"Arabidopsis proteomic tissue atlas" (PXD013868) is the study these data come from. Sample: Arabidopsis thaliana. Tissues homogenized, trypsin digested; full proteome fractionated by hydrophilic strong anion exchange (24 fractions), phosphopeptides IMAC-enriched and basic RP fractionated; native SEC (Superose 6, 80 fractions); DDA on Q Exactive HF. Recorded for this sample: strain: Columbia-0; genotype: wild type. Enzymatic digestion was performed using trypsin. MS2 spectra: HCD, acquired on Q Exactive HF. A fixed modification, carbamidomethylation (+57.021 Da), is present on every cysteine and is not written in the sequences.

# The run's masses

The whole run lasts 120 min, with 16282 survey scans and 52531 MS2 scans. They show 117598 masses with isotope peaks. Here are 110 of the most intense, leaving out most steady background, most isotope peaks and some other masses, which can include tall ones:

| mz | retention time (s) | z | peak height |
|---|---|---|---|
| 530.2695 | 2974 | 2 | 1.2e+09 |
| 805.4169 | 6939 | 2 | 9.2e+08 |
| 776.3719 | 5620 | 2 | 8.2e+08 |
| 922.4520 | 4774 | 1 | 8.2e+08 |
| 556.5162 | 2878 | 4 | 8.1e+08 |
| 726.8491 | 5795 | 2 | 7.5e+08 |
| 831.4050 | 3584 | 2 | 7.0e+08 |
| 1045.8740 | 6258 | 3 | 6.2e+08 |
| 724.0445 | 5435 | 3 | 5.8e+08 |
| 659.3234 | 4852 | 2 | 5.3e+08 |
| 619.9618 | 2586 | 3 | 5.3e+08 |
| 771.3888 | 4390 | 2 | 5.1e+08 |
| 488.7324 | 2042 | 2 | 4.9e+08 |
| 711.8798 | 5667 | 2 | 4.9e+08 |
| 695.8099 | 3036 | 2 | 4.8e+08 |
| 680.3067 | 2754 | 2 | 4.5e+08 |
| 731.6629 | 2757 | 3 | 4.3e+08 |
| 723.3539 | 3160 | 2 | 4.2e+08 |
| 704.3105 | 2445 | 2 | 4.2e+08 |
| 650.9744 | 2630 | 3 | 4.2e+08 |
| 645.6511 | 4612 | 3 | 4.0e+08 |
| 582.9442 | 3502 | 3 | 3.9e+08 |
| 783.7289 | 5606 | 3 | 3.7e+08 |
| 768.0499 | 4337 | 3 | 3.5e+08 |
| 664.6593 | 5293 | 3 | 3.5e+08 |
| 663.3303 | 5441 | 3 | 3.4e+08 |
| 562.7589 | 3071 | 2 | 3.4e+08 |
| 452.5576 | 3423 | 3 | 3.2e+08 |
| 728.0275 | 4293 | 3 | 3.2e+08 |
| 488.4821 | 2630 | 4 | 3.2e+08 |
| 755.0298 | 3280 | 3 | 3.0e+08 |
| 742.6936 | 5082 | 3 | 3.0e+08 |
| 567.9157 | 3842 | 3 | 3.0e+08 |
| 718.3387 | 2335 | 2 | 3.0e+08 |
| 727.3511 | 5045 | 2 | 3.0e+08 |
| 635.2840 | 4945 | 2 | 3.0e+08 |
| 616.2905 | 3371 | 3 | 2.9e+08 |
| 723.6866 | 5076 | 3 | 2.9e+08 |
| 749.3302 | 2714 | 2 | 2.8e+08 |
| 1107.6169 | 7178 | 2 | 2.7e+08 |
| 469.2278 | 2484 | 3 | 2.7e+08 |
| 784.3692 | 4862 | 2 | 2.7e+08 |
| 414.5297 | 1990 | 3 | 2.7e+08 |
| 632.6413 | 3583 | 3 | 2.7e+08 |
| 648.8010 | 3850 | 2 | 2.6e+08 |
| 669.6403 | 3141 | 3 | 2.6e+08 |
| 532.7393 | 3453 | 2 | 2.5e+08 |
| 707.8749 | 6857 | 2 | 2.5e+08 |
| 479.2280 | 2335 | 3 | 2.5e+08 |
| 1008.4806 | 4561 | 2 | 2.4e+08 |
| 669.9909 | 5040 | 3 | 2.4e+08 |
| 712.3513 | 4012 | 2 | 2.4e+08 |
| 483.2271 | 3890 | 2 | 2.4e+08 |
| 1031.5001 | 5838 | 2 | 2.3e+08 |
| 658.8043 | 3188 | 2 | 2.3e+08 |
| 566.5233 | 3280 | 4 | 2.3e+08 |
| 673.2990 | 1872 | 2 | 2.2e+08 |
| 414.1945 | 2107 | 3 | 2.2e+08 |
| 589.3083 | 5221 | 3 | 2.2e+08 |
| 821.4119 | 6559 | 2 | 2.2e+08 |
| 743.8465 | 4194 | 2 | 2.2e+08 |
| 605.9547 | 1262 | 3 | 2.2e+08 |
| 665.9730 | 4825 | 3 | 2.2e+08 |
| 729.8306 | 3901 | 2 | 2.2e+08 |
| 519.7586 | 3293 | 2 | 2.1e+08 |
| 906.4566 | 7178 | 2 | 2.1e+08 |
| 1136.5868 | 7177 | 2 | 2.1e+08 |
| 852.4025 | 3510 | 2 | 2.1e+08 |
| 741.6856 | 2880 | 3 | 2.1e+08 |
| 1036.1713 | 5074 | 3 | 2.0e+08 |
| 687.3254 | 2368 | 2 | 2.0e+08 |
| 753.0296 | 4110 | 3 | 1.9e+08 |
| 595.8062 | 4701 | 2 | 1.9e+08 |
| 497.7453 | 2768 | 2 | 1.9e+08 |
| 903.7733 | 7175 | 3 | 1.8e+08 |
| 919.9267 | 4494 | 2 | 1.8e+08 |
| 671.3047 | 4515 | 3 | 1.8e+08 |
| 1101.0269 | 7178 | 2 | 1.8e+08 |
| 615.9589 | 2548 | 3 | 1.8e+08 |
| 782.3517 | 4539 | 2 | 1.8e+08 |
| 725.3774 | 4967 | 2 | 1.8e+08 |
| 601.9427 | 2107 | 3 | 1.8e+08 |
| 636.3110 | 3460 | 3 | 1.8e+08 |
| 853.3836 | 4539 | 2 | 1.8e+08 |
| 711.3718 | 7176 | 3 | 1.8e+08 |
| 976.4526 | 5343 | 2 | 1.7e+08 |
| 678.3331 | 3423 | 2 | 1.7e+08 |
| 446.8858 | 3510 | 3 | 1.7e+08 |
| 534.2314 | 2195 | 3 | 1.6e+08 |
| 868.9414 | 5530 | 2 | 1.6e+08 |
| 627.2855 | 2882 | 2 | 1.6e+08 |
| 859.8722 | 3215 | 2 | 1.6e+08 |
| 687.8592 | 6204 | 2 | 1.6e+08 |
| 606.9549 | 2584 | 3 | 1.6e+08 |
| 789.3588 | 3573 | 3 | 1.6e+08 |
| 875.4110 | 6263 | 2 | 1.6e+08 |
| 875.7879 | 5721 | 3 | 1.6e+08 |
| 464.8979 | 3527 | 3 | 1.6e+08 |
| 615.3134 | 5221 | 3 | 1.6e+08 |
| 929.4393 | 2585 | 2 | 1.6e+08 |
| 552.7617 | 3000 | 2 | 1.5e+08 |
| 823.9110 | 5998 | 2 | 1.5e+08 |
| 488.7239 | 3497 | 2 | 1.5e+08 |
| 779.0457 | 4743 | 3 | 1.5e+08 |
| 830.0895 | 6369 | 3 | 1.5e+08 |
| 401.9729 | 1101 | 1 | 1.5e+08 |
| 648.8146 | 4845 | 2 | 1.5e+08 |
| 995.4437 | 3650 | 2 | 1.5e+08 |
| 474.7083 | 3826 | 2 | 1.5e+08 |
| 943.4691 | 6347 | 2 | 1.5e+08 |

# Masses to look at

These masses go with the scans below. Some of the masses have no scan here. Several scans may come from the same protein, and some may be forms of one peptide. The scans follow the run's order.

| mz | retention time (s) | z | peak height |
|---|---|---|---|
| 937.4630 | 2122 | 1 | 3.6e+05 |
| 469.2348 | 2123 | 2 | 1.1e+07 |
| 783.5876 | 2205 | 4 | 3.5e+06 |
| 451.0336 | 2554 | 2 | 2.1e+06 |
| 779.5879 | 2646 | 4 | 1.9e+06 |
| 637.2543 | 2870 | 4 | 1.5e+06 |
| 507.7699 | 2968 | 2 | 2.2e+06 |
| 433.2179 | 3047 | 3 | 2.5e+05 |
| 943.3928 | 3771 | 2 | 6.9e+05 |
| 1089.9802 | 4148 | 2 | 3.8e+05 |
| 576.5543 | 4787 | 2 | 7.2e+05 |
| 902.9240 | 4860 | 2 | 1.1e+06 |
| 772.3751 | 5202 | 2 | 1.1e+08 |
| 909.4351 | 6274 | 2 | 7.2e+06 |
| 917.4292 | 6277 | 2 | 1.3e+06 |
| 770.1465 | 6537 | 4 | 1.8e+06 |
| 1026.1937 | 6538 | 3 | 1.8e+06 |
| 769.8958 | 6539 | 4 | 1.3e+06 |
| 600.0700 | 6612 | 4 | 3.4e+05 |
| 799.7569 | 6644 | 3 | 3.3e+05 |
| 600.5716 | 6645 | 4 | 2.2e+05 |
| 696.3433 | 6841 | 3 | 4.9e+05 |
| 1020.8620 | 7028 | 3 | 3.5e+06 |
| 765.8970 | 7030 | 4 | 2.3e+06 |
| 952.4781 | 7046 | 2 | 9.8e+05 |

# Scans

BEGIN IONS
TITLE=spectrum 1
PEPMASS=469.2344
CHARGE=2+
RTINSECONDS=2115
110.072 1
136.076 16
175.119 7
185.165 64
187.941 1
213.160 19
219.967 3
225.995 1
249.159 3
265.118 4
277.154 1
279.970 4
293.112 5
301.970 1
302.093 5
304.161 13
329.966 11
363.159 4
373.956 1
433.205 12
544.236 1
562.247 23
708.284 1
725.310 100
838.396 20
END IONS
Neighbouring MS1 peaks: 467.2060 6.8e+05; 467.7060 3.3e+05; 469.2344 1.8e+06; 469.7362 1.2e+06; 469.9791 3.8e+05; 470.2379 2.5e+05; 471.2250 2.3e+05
Rank 1: VLYEEER (99%)
Protein: hypothetical protein (AT9943_LOCUS10325, A0A5S9XAE5)
Fragment assignments: imm Y at 136.076, y1 at 175.119, a2 at 185.165, b2 at 213.160, int. LY-28 at 249.159, int. YE-28 at 265.118, int. LY at 277.154, int. YE at 293.112, y2 at 304.161, y5^2 at 363.159, y3 at 433.205, y4-18 at 544.236, y4 at 562.247, y5-17 at 708.284, y5 at 725.310, y6 at 838.396

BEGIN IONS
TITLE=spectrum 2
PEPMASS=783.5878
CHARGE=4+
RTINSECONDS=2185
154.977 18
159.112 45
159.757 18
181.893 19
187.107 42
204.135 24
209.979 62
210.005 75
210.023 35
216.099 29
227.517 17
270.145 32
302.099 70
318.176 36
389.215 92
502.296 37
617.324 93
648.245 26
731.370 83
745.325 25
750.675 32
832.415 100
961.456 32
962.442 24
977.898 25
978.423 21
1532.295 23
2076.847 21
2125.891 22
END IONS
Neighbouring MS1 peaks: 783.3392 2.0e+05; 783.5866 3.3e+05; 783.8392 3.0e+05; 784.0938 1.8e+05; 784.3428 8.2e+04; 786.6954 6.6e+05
Rank 1: VSTLTN[Deamidated]GHSNGNHQM[Oxidation]EDDSQETNDLANGK with an M+1 precursor (40%); else VSTLTNGHSN[Deamidated]GNHQM[Oxidation]EDDSQETNDLANGK with an M+1 precursor (40%); else VSTLTNGHSNGN[Deamidated]HQM[Oxidation]EDDSQETNDLANGK with an M+1 precursor (10%)
Protein: AT4g30600/F17I23_60 (At4g30600, Q9M0A0)
Fragment assignments (best match): a2 at 159.112, b2 at 187.107, y2 at 204.135, int. SQ at 216.099, b3-18 at 270.145, y3 at 318.176, y4 at 389.215, b5 at 502.296, b6 at 617.324, y7 at 731.370, y8 at 832.415, y9 at 961.456, b18^2 at 977.898

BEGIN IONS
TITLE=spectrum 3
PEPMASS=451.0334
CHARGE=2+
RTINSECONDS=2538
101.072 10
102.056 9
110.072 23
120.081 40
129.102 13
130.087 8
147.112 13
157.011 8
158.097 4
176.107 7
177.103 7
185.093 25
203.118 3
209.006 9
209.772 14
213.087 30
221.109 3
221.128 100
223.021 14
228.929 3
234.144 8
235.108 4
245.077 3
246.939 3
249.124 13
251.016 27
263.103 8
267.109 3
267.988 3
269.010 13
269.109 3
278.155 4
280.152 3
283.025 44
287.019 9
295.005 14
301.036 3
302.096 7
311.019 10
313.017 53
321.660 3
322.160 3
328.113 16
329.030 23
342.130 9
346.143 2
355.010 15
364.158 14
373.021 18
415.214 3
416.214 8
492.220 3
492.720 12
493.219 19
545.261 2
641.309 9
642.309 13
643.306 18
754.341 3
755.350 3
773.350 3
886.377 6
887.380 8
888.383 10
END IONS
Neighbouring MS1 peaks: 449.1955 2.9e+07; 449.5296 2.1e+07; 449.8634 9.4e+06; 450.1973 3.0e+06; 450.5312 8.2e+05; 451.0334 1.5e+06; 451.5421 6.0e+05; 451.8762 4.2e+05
Rank 1: no confident match

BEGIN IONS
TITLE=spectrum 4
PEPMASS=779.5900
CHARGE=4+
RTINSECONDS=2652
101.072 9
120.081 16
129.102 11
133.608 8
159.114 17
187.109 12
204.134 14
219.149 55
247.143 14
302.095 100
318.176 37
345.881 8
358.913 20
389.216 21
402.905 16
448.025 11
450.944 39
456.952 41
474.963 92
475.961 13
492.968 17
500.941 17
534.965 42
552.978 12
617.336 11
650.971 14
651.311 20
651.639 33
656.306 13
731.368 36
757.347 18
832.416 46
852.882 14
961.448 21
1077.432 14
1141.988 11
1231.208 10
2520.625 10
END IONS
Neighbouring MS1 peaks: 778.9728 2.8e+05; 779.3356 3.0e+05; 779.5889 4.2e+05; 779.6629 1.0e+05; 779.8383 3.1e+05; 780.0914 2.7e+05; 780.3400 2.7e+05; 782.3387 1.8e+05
Rank 1: VSTLTN[Deamidated]GHSNGNHQMEDDSQETNDLANGK with an M+1 precursor (40%); else VSTLTNGHSN[Deamidated]GNHQMEDDSQETNDLANGK with an M+1 precursor (35%); else VSTLTNGHSNGN[Deamidated]HQMEDDSQETNDLANGK with an M+1 precursor (5%)
Protein: AT4g30600/F17I23_60 (At4g30600, Q9M0A0)
Fragment assignments (best match): imm Q at 101.072, y1-18 at 129.102, a2 at 159.114, b2 at 187.109, y2 at 204.134, y3 at 318.176, y4 at 389.216, y6 at 617.336, y7 at 731.368, y8 at 832.416, y9 at 961.448, b20^2 at 1077.432

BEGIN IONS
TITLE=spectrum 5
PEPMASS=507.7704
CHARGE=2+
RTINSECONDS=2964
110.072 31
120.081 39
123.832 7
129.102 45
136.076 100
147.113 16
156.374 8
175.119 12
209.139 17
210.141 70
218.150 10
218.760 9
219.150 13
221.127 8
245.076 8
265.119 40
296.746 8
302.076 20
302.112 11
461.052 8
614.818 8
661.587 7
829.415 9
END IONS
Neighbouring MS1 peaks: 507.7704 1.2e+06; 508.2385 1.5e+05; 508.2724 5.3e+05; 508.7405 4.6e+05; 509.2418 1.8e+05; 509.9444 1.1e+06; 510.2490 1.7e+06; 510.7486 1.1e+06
Rank 1: no peptide assigned

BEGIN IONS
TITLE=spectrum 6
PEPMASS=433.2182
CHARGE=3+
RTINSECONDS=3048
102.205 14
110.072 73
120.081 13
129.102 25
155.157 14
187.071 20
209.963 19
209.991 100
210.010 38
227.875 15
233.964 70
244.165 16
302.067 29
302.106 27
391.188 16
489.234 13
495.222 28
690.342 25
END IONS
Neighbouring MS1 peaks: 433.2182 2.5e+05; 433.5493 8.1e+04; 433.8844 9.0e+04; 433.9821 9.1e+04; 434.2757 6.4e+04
Rank 1: HEVEIGELESR (90%)
Protein: Structural maintenance of chromosomes protein 3 (SMC3, Q56YN8)
Fragment assignments: imm H at 110.072, y3 at 391.188, b4 at 495.222, y6 at 690.342

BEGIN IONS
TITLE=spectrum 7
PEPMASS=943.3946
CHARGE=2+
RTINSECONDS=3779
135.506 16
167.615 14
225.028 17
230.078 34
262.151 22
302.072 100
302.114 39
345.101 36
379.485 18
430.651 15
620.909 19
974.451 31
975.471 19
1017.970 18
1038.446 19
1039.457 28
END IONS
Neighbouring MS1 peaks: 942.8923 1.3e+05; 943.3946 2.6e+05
Rank 1: NDDLDCITM[Oxidation]EGDQVSR with an M+2 precursor (85%)
Protein: Structural maintenance of chromosomes protein 3 (SMC3, Q56YN8)
Fragment assignments: b2 at 230.078, y2 at 262.151, b3 at 345.101, y9-64 at 974.451, y9 at 1038.446, y9 13C at 1039.457

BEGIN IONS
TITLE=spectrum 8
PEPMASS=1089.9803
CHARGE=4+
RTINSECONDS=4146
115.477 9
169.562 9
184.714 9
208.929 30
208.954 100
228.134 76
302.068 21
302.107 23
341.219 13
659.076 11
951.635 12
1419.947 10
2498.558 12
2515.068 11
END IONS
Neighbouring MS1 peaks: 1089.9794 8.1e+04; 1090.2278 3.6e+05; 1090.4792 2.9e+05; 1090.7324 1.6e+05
Rank 1: LNLNTVCEEAQCPNIGECWN[Deamidated]GGGDGVATATIMVLGDTCTR with an M+2 precursor (30%); else VQIPGEGGNPDENM[Oxidation]NATESASGALADSQKDEANSMEYDNRK with an M+1 precursor (15%); else LNLN[Deamidated]TVCEEAQCPNIGECWNGGGDGVATATIMVLGDTCTR with an M+2 precursor (5%); else LNLNTVCEEAQCPN[Deamidated]IGECWNGGGDGVATATIMVLGDTCTR with an M+2 precursor (5%)
Protein: Lipoyl synthase, chloroplastic (LIP1P, Q8LEE8), if the peptide is right
Fragment assignments (best match): b2 at 228.134, b3 at 341.219

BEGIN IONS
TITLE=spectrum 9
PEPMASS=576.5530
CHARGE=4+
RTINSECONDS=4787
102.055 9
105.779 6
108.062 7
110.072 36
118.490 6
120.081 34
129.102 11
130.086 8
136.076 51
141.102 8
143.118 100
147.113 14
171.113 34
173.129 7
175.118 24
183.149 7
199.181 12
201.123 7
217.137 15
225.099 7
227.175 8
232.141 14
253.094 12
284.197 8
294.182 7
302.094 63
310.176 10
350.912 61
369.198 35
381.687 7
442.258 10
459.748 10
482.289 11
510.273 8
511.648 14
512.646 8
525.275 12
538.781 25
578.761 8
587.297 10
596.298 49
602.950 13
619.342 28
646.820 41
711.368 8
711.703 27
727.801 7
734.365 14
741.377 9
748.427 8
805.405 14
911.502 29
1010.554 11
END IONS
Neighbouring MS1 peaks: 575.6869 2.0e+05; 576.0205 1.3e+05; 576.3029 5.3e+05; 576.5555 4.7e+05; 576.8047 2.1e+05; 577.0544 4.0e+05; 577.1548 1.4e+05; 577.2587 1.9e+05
Rank 1: GLLLVHDYVTN[Deamidated]GTLADHLHGR with an M+1 precursor (90%)
Protein: LEAF RUST 10 DISEASE-RESISTANCE LOCUS RECEPTOR-LIKE PROTEIN KINASE-like 1.5 (LRK10L-1.5, F4I3V3)
Fragment assignments: y2-17^2 at 108.062, imm H at 110.072, imm Y at 136.076, a2 at 143.118, b2 at 171.113, int. VT-28 at 173.129, y1 at 175.118, int. LL-28 at 199.181, int. VT at 201.123, int. HD-28 at 225.099, int. LL at 227.175, y2 at 232.141, int. HD at 253.094, b3 at 284.197, y5^2 at 310.176, y3 at 369.198, y8^2 at 459.748, y4 at 482.289, y9^2 at 510.273, y10^2 at 538.781, y11-18^2 at 587.297, y11^2 at 596.298, y16^3 at 602.950, y5 at 619.342, y12^2 at 646.820, y19^3 at 711.368, y19^3 13C at 711.703, y6 at 734.365, b7 at 748.427, y7 at 805.405, b8 at 911.502, b9 at 1010.554

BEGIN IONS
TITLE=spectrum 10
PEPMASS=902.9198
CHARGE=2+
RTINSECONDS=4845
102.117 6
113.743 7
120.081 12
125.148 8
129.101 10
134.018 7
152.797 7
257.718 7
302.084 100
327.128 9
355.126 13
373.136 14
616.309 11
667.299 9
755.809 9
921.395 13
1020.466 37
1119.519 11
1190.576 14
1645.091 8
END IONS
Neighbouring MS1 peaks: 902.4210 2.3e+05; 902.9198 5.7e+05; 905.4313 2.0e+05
Rank 1: ENELQAVVCENEELK with an M+1 precursor (90%)
Protein: Putative WEB family protein At1g65010, chloroplastic (At1g65010, F4I8B9)
Fragment assignments: y1-18 at 129.101, b3-18 at 355.126, b3 at 373.136, b6-18 at 667.299, y7 at 921.395, y8 at 1020.466, y9 at 1119.519, y10 at 1190.576

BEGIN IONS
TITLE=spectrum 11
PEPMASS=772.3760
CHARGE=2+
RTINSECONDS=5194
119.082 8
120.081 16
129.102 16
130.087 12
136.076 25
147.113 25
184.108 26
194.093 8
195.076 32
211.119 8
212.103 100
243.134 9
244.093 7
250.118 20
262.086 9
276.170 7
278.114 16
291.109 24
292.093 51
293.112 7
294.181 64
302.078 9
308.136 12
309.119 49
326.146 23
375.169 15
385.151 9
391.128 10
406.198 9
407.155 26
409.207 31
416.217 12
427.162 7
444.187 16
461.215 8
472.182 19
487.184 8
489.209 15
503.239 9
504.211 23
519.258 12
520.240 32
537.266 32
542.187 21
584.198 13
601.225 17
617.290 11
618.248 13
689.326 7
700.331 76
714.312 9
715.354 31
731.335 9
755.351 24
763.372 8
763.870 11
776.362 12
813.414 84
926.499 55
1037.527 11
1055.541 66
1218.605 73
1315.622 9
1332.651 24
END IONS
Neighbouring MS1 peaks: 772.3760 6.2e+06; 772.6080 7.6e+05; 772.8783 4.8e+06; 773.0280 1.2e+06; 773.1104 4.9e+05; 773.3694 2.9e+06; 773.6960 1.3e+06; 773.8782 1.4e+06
Rank 1: NPNYEILYQDFK (99%)
Protein: DExH-box ATP-dependent RNA helicase DExH12 (BRR2A, Q9SYP1)
Fragment assignments: imm F at 120.081, y1-18 at 129.102, y1-17 at 130.087, imm Y at 136.076, y1 at 147.113, a2 at 184.108, b2-18 at 194.093, b2-17 at 195.076, b2 at 212.103, int. EI at 243.134, int. QD at 244.093, int. NY-28 at 250.118, y2-18 at 276.170, int. NY at 278.114, int. YE at 293.112, y2 at 294.181, b3-18 at 308.136, b3-17 at 309.119, b3 at 326.146, int. PNY at 375.169, int. YEI at 406.198, int. NYE at 407.155, y3 at 409.207, a4 at 461.215, b4-17 at 472.182, b4 at 489.209, int. PNYE at 504.211, y4-18 at 519.258, y4-17 at 520.240, y4 at 537.266, b5-17 at 601.225, int. PNYEI at 617.290, b5 at 618.248, y5 at 700.331, b6-17 at 714.312, y11^2 at 715.354, b6 at 731.335, prec-18^2 at 763.372, prec-18^2 13C at 763.870, y6 at 813.414, y7 at 926.499, y8-18 at 1037.527, y8 at 1055.541, y9 at 1218.605, y10-17 at 1315.622, y10 at 1332.651

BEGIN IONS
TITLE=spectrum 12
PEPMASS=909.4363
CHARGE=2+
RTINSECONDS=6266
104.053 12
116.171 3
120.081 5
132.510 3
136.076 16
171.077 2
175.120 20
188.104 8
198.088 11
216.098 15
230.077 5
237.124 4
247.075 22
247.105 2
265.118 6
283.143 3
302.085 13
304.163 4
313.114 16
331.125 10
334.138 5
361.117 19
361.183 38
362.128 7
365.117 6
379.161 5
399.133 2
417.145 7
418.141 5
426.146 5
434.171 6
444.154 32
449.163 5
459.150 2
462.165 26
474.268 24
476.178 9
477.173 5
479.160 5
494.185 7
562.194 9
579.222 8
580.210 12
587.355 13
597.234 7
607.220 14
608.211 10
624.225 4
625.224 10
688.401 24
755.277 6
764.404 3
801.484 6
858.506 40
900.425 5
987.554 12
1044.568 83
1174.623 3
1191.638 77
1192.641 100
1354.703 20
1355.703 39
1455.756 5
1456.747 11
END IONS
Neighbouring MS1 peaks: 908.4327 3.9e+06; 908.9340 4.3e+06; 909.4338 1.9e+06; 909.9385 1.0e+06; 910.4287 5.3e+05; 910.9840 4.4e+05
Rank 1: MDNTYFGEGLTLLGER with an M+2 precursor (99%)
Protein: Putative rRNA methyltransferase (AT9943_LOCUS16665, A0A7G2F2G4)
Fragment assignments: imm M at 104.053, imm F at 120.081, imm Y at 136.076, y1 at 175.120, int. NT-28 at 188.104, int. NT-18 at 198.088, int. NT at 216.098, int. DN at 230.077, int. TY-28 at 237.124, b2 at 247.075, int. TY at 265.118, y2 at 304.163, int. DNT-18 at 313.114, int. DNT at 331.125, int. FGE at 334.138, b3 at 361.117, y3 at 361.183, int. NTY at 379.161, a4 at 434.171, b4-18 at 444.154, b4 at 462.165, y4 at 474.268, y5 at 587.355, a5 at 597.234, b5-18 at 607.220, b5-17 at 608.211, b5 at 625.224, y6 at 688.401, b6-17 at 755.277, y7 at 801.484, y8 at 858.506, y9 at 987.554, y10 at 1044.568, y11-17 at 1174.623, y11 at 1191.638, y11 13C at 1192.641, y12 at 1354.703, y12 13C at 1355.703, y13 at 1455.756, y13 13C at 1456.747

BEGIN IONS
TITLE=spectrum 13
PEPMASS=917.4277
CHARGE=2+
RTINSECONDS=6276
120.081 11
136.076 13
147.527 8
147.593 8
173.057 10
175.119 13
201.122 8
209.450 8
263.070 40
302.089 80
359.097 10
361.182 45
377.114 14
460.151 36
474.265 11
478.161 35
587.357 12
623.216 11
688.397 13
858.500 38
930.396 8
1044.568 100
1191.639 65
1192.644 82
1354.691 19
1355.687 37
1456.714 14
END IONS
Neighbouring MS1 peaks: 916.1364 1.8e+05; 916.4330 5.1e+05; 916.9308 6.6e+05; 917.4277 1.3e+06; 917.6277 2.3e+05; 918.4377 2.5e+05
Rank 1: M[Oxidation]DNTYFGEGLTLLGER with an M+2 precursor (99%)
Protein: Putative rRNA methyltransferase (AT9943_LOCUS16665, A0A7G2F2G4)
Fragment assignments: imm F at 120.081, imm Y at 136.076, y1 at 175.119, b2 at 263.070, b3-18 at 359.097, y3 at 361.182, b3 at 377.114, b4-18 at 460.151, y4 at 474.265, b4 at 478.161, y5 at 587.357, b5-18 at 623.216, y6 at 688.397, y8 at 858.500, y10 at 1044.568, y11 at 1191.639, y11 13C at 1192.644, y12 at 1354.691, y12 13C at 1355.687

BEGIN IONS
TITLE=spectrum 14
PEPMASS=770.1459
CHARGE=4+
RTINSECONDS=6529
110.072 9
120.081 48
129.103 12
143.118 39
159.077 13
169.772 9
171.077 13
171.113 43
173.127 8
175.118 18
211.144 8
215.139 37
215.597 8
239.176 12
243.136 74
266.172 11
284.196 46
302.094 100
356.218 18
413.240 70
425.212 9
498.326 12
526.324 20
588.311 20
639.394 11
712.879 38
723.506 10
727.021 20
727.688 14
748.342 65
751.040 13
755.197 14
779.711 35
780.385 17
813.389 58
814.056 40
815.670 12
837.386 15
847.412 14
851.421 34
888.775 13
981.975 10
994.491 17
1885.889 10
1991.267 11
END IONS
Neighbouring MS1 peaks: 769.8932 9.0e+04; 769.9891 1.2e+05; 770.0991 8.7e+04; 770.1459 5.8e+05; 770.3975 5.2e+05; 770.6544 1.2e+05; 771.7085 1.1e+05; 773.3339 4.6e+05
Rank 1: GLLEILTSASEYDM[Oxidation]IPIRPGEEDTVRR with an M+1 precursor (90%)
Protein: DExH-box ATP-dependent RNA helicase DExH12 (BRR2A, Q9SYP1)
Fragment assignments: a2 at 143.118, b2 at 171.113, y1 at 175.118, y4^2 at 266.172, b3 at 284.196, int. LLE at 356.218, b4 at 413.240, a5 at 498.326, b5 at 526.324, y12^2 at 712.879, y18^3 at 727.021, y20^3 at 779.711, y21^3 at 813.389, y23^3 at 888.775, y16^2 at 981.975

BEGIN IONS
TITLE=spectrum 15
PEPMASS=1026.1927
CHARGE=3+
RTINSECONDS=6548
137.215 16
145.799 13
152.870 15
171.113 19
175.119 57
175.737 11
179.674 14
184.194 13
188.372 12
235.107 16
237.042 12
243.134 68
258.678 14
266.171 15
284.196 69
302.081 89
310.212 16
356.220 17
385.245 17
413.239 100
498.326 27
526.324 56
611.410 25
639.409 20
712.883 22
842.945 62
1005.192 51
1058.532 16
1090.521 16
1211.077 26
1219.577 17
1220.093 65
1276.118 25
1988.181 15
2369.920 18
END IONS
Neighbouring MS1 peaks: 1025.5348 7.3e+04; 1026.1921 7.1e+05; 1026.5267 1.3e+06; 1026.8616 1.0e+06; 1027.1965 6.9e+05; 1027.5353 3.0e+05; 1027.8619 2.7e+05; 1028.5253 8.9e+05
Rank 1: GLLEILTSASEYDM[Oxidation]IPIRPGEEDTVRR (90%)
Protein: DExH-box ATP-dependent RNA helicase DExH12 (BRR2A, Q9SYP1)
Fragment assignments: b2 at 171.113, y1 at 175.119, int. LE at 243.134, y4^2 at 266.171, b3 at 284.196, int. LLE at 356.220, a4 at 385.245, b4 at 413.239, a5 at 498.326, b5 at 526.324, a6 at 611.410, b6 at 639.409, y12^2 at 712.883, y14^2 at 842.945, y9 at 1058.532, y21-17^2 at 1211.077, y21^2 at 1219.577, y22^2 at 1276.118

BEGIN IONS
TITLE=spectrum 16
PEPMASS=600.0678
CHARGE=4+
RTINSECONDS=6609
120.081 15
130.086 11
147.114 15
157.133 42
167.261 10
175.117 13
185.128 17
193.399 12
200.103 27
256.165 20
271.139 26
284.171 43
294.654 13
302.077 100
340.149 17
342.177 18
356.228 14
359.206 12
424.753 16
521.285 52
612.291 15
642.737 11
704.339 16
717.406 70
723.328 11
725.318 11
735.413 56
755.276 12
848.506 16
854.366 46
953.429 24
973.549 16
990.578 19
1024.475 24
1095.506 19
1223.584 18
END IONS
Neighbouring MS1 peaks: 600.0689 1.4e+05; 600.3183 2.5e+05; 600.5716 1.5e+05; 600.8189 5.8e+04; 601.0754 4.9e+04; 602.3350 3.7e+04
Rank 1: LHAQALTLAALAGAAAVEYYDHK (98%)
Protein: hypothetical protein (At5g27760, A0A178UJ07)
Fragment assignments: y1-17 at 130.086, y1 at 147.114, int. AL-28 at 157.133, int. AL at 185.128, y3^2 at 200.103, int. LAA at 256.165, int. AQA at 271.139, y2 at 284.171, b7-18^2 at 359.206, b8^2 at 424.753, b5 at 521.285, y11^2 at 612.291, y13^2 at 704.339, b7-18 at 717.406, y5 at 725.318, b7 at 735.413, b8 at 848.506, y6 at 854.366, y7 at 953.429, b10-17 at 973.549, b10 at 990.578, y8 at 1024.475, y9 at 1095.506, y11 at 1223.584

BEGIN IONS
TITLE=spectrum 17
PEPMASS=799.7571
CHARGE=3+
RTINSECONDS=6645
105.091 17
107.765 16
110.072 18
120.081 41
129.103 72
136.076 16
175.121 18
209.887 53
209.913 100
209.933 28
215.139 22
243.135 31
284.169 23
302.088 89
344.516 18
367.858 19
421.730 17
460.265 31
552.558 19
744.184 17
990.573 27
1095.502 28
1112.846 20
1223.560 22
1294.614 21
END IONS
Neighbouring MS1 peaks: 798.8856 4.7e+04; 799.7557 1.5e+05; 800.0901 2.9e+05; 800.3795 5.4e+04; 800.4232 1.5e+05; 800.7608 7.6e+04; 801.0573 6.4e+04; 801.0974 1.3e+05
Same neutral mass as scan 16, at another charge. Shared peaks include scan 16's b10, y2, y9 and y11.
Rank 1: LHAQALTLAALAGAAAVEYYDHK (90%)
Protein: hypothetical protein (At5g27760, A0A178UJ07)
Fragment assignments: imm H at 110.072, y1-18 at 129.103, imm Y at 136.076, y2 at 284.169, b9^2 at 460.265, b10 at 990.573, y9 at 1095.502, y11 at 1223.560, y12 at 1294.614

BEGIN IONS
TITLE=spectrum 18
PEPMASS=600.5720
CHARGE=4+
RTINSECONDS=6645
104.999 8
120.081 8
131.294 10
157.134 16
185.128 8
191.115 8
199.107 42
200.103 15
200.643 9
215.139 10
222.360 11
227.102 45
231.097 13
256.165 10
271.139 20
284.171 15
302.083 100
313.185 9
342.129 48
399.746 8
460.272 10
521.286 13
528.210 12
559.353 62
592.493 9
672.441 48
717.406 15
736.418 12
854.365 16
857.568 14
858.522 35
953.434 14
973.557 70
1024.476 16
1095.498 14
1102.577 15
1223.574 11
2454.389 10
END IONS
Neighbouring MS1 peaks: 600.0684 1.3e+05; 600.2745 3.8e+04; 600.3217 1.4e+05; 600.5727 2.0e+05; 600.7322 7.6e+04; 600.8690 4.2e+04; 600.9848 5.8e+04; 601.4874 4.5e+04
Rank 1: LHAQALTLAALAGAAAVEYYDHK with an M+2 precursor (90%)
Protein: hypothetical protein (At5g27760, A0A178UJ07)
Fragment assignments: y3^2 at 200.103, int. LAA at 256.165, int. AQA at 271.139, y2 at 284.171, int. QAL at 313.185, b9^2 at 460.272, b5 at 521.286, b7-18 at 717.406, y6 at 854.365, y7 at 953.434, b10-17 at 973.557, y8 at 1024.476, y9 at 1095.498, y11 at 1223.574

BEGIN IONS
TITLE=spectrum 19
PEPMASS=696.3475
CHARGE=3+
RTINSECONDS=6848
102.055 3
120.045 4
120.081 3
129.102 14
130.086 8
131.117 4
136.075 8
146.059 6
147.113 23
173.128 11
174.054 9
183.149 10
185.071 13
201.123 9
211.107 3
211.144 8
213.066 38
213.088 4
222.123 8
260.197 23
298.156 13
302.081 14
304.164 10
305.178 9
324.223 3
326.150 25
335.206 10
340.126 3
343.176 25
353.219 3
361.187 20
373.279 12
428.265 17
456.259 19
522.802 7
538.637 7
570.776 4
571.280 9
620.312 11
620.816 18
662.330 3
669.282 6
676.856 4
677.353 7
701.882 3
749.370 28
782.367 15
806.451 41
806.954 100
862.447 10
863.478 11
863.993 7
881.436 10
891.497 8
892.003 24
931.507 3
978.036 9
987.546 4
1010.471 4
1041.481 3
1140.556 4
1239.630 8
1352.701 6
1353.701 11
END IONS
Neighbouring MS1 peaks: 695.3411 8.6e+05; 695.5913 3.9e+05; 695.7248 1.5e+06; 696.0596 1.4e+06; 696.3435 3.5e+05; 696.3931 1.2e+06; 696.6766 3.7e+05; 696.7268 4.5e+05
Rank 1: SDHLSELVENTLSDLEASK (90%)
Protein: DExH-box ATP-dependent RNA helicase DExH12 (BRR2A, Q9SYP1)
Fragment assignments: imm E at 102.055, y1-18 at 129.102, y1-17 at 130.086, y1 at 147.113, y3 at 305.178, b3 at 340.126, y6 at 662.330, b6 at 669.282, y7 at 749.370, b7 at 782.367, y8 at 862.447, b8 at 881.436, b9 at 1010.471

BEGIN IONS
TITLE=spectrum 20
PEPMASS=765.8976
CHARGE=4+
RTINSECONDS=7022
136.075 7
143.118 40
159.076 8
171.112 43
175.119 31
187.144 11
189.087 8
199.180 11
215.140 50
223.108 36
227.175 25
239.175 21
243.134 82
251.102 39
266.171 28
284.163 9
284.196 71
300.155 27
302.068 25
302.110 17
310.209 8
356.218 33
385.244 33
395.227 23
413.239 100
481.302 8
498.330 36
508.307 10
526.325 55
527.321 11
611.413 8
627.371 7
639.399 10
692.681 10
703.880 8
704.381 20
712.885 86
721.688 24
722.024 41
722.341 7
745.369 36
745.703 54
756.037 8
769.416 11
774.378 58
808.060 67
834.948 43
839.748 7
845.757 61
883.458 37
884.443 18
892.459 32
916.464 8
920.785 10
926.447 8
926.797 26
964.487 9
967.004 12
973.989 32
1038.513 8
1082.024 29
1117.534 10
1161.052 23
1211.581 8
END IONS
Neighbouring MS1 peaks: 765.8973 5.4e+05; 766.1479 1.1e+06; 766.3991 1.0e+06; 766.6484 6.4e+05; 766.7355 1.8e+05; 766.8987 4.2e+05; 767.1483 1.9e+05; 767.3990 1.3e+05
Against scan 15, this peptide measures about 15.99 Da lighter. Recurring here: scan 15's b2, b3, b4, b5, b6, y1, y4^2 and y12^2. Shifted by that mass, divided by the ion's charge: that scan's y14^2 to 834.948, y21^2 to 1211.581.
Rank 1: GLLEILTSASEYDMIPIRPGEEDTVRR (99%)
Protein: DExH-box ATP-dependent RNA helicase DExH12 (BRR2A, Q9SYP1)
Fragment assignments: imm Y at 136.075, a2 at 143.118, int. SA at 159.076, b2 at 171.112, y1 at 175.119, int. LT-28 at 187.144, int. TS at 189.087, int. LL-28 at 199.180, int. LT at 215.140, int. LL at 227.175, int. LE at 243.134, y4^2 at 266.171, b3 at 284.196, int. LLE at 356.218, a4 at 385.244, b4-18 at 395.227, b4 at 413.239, a5 at 498.330, b5-18 at 508.307, b5 at 526.325, a6 at 611.413, b6 at 639.399, y17^3 at 692.681, y12-18^2 at 703.880, y12-17^2 at 704.381, y12^2 at 712.885, y18^3 at 721.688, y18^3 13C at 722.024, y19^3 at 745.369, y19^3 13C at 745.703, y13^2 at 769.416, y20^3 at 774.378, y21^3 at 808.060, y14^2 at 834.948, y22^3 at 845.757, y23^3 at 883.458, y15^2 at 892.459, y24^3 at 926.447, y16^2 at 973.989, y17^2 at 1038.513, y18^2 at 1082.024, y19^2 at 1117.534, y20^2 at 1161.052, y21^2 at 1211.581

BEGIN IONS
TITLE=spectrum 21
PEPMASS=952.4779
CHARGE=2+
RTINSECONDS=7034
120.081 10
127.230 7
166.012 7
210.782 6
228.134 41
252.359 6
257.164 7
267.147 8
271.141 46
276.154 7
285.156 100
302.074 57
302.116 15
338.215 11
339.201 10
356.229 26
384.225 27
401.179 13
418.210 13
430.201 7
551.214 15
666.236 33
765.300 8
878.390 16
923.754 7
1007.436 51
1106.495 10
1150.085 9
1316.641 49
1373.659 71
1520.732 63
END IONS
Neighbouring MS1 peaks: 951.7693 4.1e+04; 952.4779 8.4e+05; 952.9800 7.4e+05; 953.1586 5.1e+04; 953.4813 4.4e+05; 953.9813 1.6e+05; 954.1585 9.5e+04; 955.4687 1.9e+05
Rank 1: INGVFGPLVELVDCDEK (99%)
Protein: Structural maintenance of chromosomes protein 3 (SMC3, Q56YN8)
Fragment assignments: imm F at 120.081, b2 at 228.134, a3 at 257.164, b3-18 at 267.147, int. NGV at 271.141, y2 at 276.154, b3 at 285.156, a4 at 356.229, b4 at 384.225, int. NGVF at 418.210, y4 at 551.214, y5 at 666.236, y6 at 765.300, y7 at 878.390, y8 at 1007.436, y9 at 1106.495, y11 at 1316.641, y12 at 1373.659, y13 at 1520.732

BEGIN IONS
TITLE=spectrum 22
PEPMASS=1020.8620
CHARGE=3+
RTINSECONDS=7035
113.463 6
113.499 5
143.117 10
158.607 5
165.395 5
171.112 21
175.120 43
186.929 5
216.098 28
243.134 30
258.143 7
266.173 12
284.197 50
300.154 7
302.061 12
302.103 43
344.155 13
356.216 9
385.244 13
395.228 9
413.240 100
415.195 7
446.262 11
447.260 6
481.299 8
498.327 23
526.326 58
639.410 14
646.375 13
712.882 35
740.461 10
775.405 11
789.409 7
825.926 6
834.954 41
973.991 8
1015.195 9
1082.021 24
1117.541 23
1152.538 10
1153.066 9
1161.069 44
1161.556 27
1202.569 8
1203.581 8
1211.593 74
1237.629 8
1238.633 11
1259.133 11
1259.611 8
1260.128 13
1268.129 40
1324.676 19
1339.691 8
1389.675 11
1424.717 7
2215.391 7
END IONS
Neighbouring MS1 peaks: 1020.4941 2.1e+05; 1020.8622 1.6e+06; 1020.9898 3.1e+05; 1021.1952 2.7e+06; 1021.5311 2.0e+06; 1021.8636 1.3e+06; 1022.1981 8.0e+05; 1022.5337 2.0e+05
The same neutral mass as scan 20, at another charge and at about the same time. Shared peaks include scan 20's y4^2, y12^2, y14^2, y16^2, y18^2, y19^2, y20^2 and y21^2.
Rank 1: GLLEILTSASEYDMIPIRPGEEDTVRR (99%)
Protein: DExH-box ATP-dependent RNA helicase DExH12 (BRR2A, Q9SYP1)
Fragment assignments: a2 at 143.117, b2 at 171.112, y1 at 175.120, int. LE at 243.134, y4^2 at 266.173, b3 at 284.197, a4 at 385.244, b4-18 at 395.228, b4 at 413.240, a5 at 498.327, b5 at 526.326, b6 at 639.410, y5 at 646.375, y12^2 at 712.882, b7 at 740.461, y6 at 775.405, y14^2 at 834.954, y16^2 at 973.991, prec-17^3 at 1015.195, y18^2 at 1082.021, y19^2 at 1117.541, y20-17^2 at 1152.538, y20^2 at 1161.069, y21-18^2 at 1202.569, y21^2 at 1211.593, y22-18^2 at 1259.133, y22-17^2 at 1259.611, y22^2 at 1268.129, y23^2 at 1324.676

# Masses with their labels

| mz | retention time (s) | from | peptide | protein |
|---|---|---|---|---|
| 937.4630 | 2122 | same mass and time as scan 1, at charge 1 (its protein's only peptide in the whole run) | VLYEEER | hypothetical protein (A0A5S9XAE5) (rests on one peptide) |
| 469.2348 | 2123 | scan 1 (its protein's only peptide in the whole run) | VLYEEER | hypothetical protein (A0A5S9XAE5) (rests on one peptide) |
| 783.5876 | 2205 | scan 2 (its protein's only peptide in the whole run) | VSTLTN[Deamidated]GHSNGNHQM[Oxidation]EDDSQETNDLANGK with an M+1 precursor (uncertain) | AT4g30600/F17I23_60 (Q9M0A0) (rests on one peptide) |
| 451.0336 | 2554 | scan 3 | unlabelled | - |
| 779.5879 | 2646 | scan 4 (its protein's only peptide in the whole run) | VSTLTN[Deamidated]GHSNGNHQMEDDSQETNDLANGK with an M+1 precursor (uncertain) | AT4g30600/F17I23_60 (Q9M0A0) (rests on one peptide) |
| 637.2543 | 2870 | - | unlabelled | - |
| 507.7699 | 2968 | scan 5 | unlabelled | - |
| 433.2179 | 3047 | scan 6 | HEVEIGELESR | SMC3 |
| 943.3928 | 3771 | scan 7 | NDDLDCITM[Oxidation]EGDQVSR with an M+2 precursor | SMC3 |
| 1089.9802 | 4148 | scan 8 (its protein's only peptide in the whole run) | LNLNTVCEEAQCPNIGECWN[Deamidated]GGGDGVATATIMVLGDTCTR with an M+2 precursor (only a guess) | LIP1P, if the peptide is right (rests on one peptide) |
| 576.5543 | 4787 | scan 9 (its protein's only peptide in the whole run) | GLLLVHDYVTN[Deamidated]GTLADHLHGR with an M+1 precursor | LRK10L-1.5 (rests on one peptide) |
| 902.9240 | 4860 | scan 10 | ENELQAVVCENEELK with an M+1 precursor | At1g65010 |
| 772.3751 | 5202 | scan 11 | NPNYEILYQDFK | BRR2A |
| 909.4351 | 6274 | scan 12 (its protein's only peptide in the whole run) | MDNTYFGEGLTLLGER with an M+2 precursor | Putative rRNA methyltransferase (A0A7G2F2G4) (rests on one peptide) |
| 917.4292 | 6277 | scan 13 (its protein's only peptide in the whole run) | M[Oxidation]DNTYFGEGLTLLGER with an M+2 precursor | Putative rRNA methyltransferase (A0A7G2F2G4) (rests on one peptide) |
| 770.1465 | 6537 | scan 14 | GLLEILTSASEYDM[Oxidation]IPIRPGEEDTVRR with an M+1 precursor | BRR2A |
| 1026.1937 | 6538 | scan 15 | GLLEILTSASEYDM[Oxidation]IPIRPGEEDTVRR | BRR2A |
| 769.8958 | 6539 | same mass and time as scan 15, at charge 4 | GLLEILTSASEYDM[Oxidation]IPIRPGEEDTVRR | BRR2A |
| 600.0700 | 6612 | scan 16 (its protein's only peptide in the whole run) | LHAQALTLAALAGAAAVEYYDHK | hypothetical protein (A0A178UJ07) (rests on one peptide) |
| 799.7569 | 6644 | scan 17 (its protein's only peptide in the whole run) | LHAQALTLAALAGAAAVEYYDHK | hypothetical protein (A0A178UJ07) (rests on one peptide) |
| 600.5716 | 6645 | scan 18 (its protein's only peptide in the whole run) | LHAQALTLAALAGAAAVEYYDHK with an M+2 precursor | hypothetical protein (A0A178UJ07) (rests on one peptide) |
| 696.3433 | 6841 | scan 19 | SDHLSELVENTLSDLEASK | BRR2A |
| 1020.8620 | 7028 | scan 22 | GLLEILTSASEYDMIPIRPGEEDTVRR | BRR2A |
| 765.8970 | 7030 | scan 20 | GLLEILTSASEYDMIPIRPGEEDTVRR | BRR2A |
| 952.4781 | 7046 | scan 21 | INGVFGPLVELVDCDEK | SMC3 |

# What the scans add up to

- Scans 6, 7 and 21: 3 peptides of Structural maintenance of chromosomes protein 3 (SMC3, Q56YN8). These scans cover residues 437-447, 521-537 and 636-651 of its 1204 residues.
- Scans 11, 14, 15, 19, 20 and 22: 3 peptides of DExH-box ATP-dependent RNA helicase DExH12 (BRR2A, Q9SYP1). These scans cover residues 1338-1349, 1809-1827 and 1871-1897 of its 2171 residues.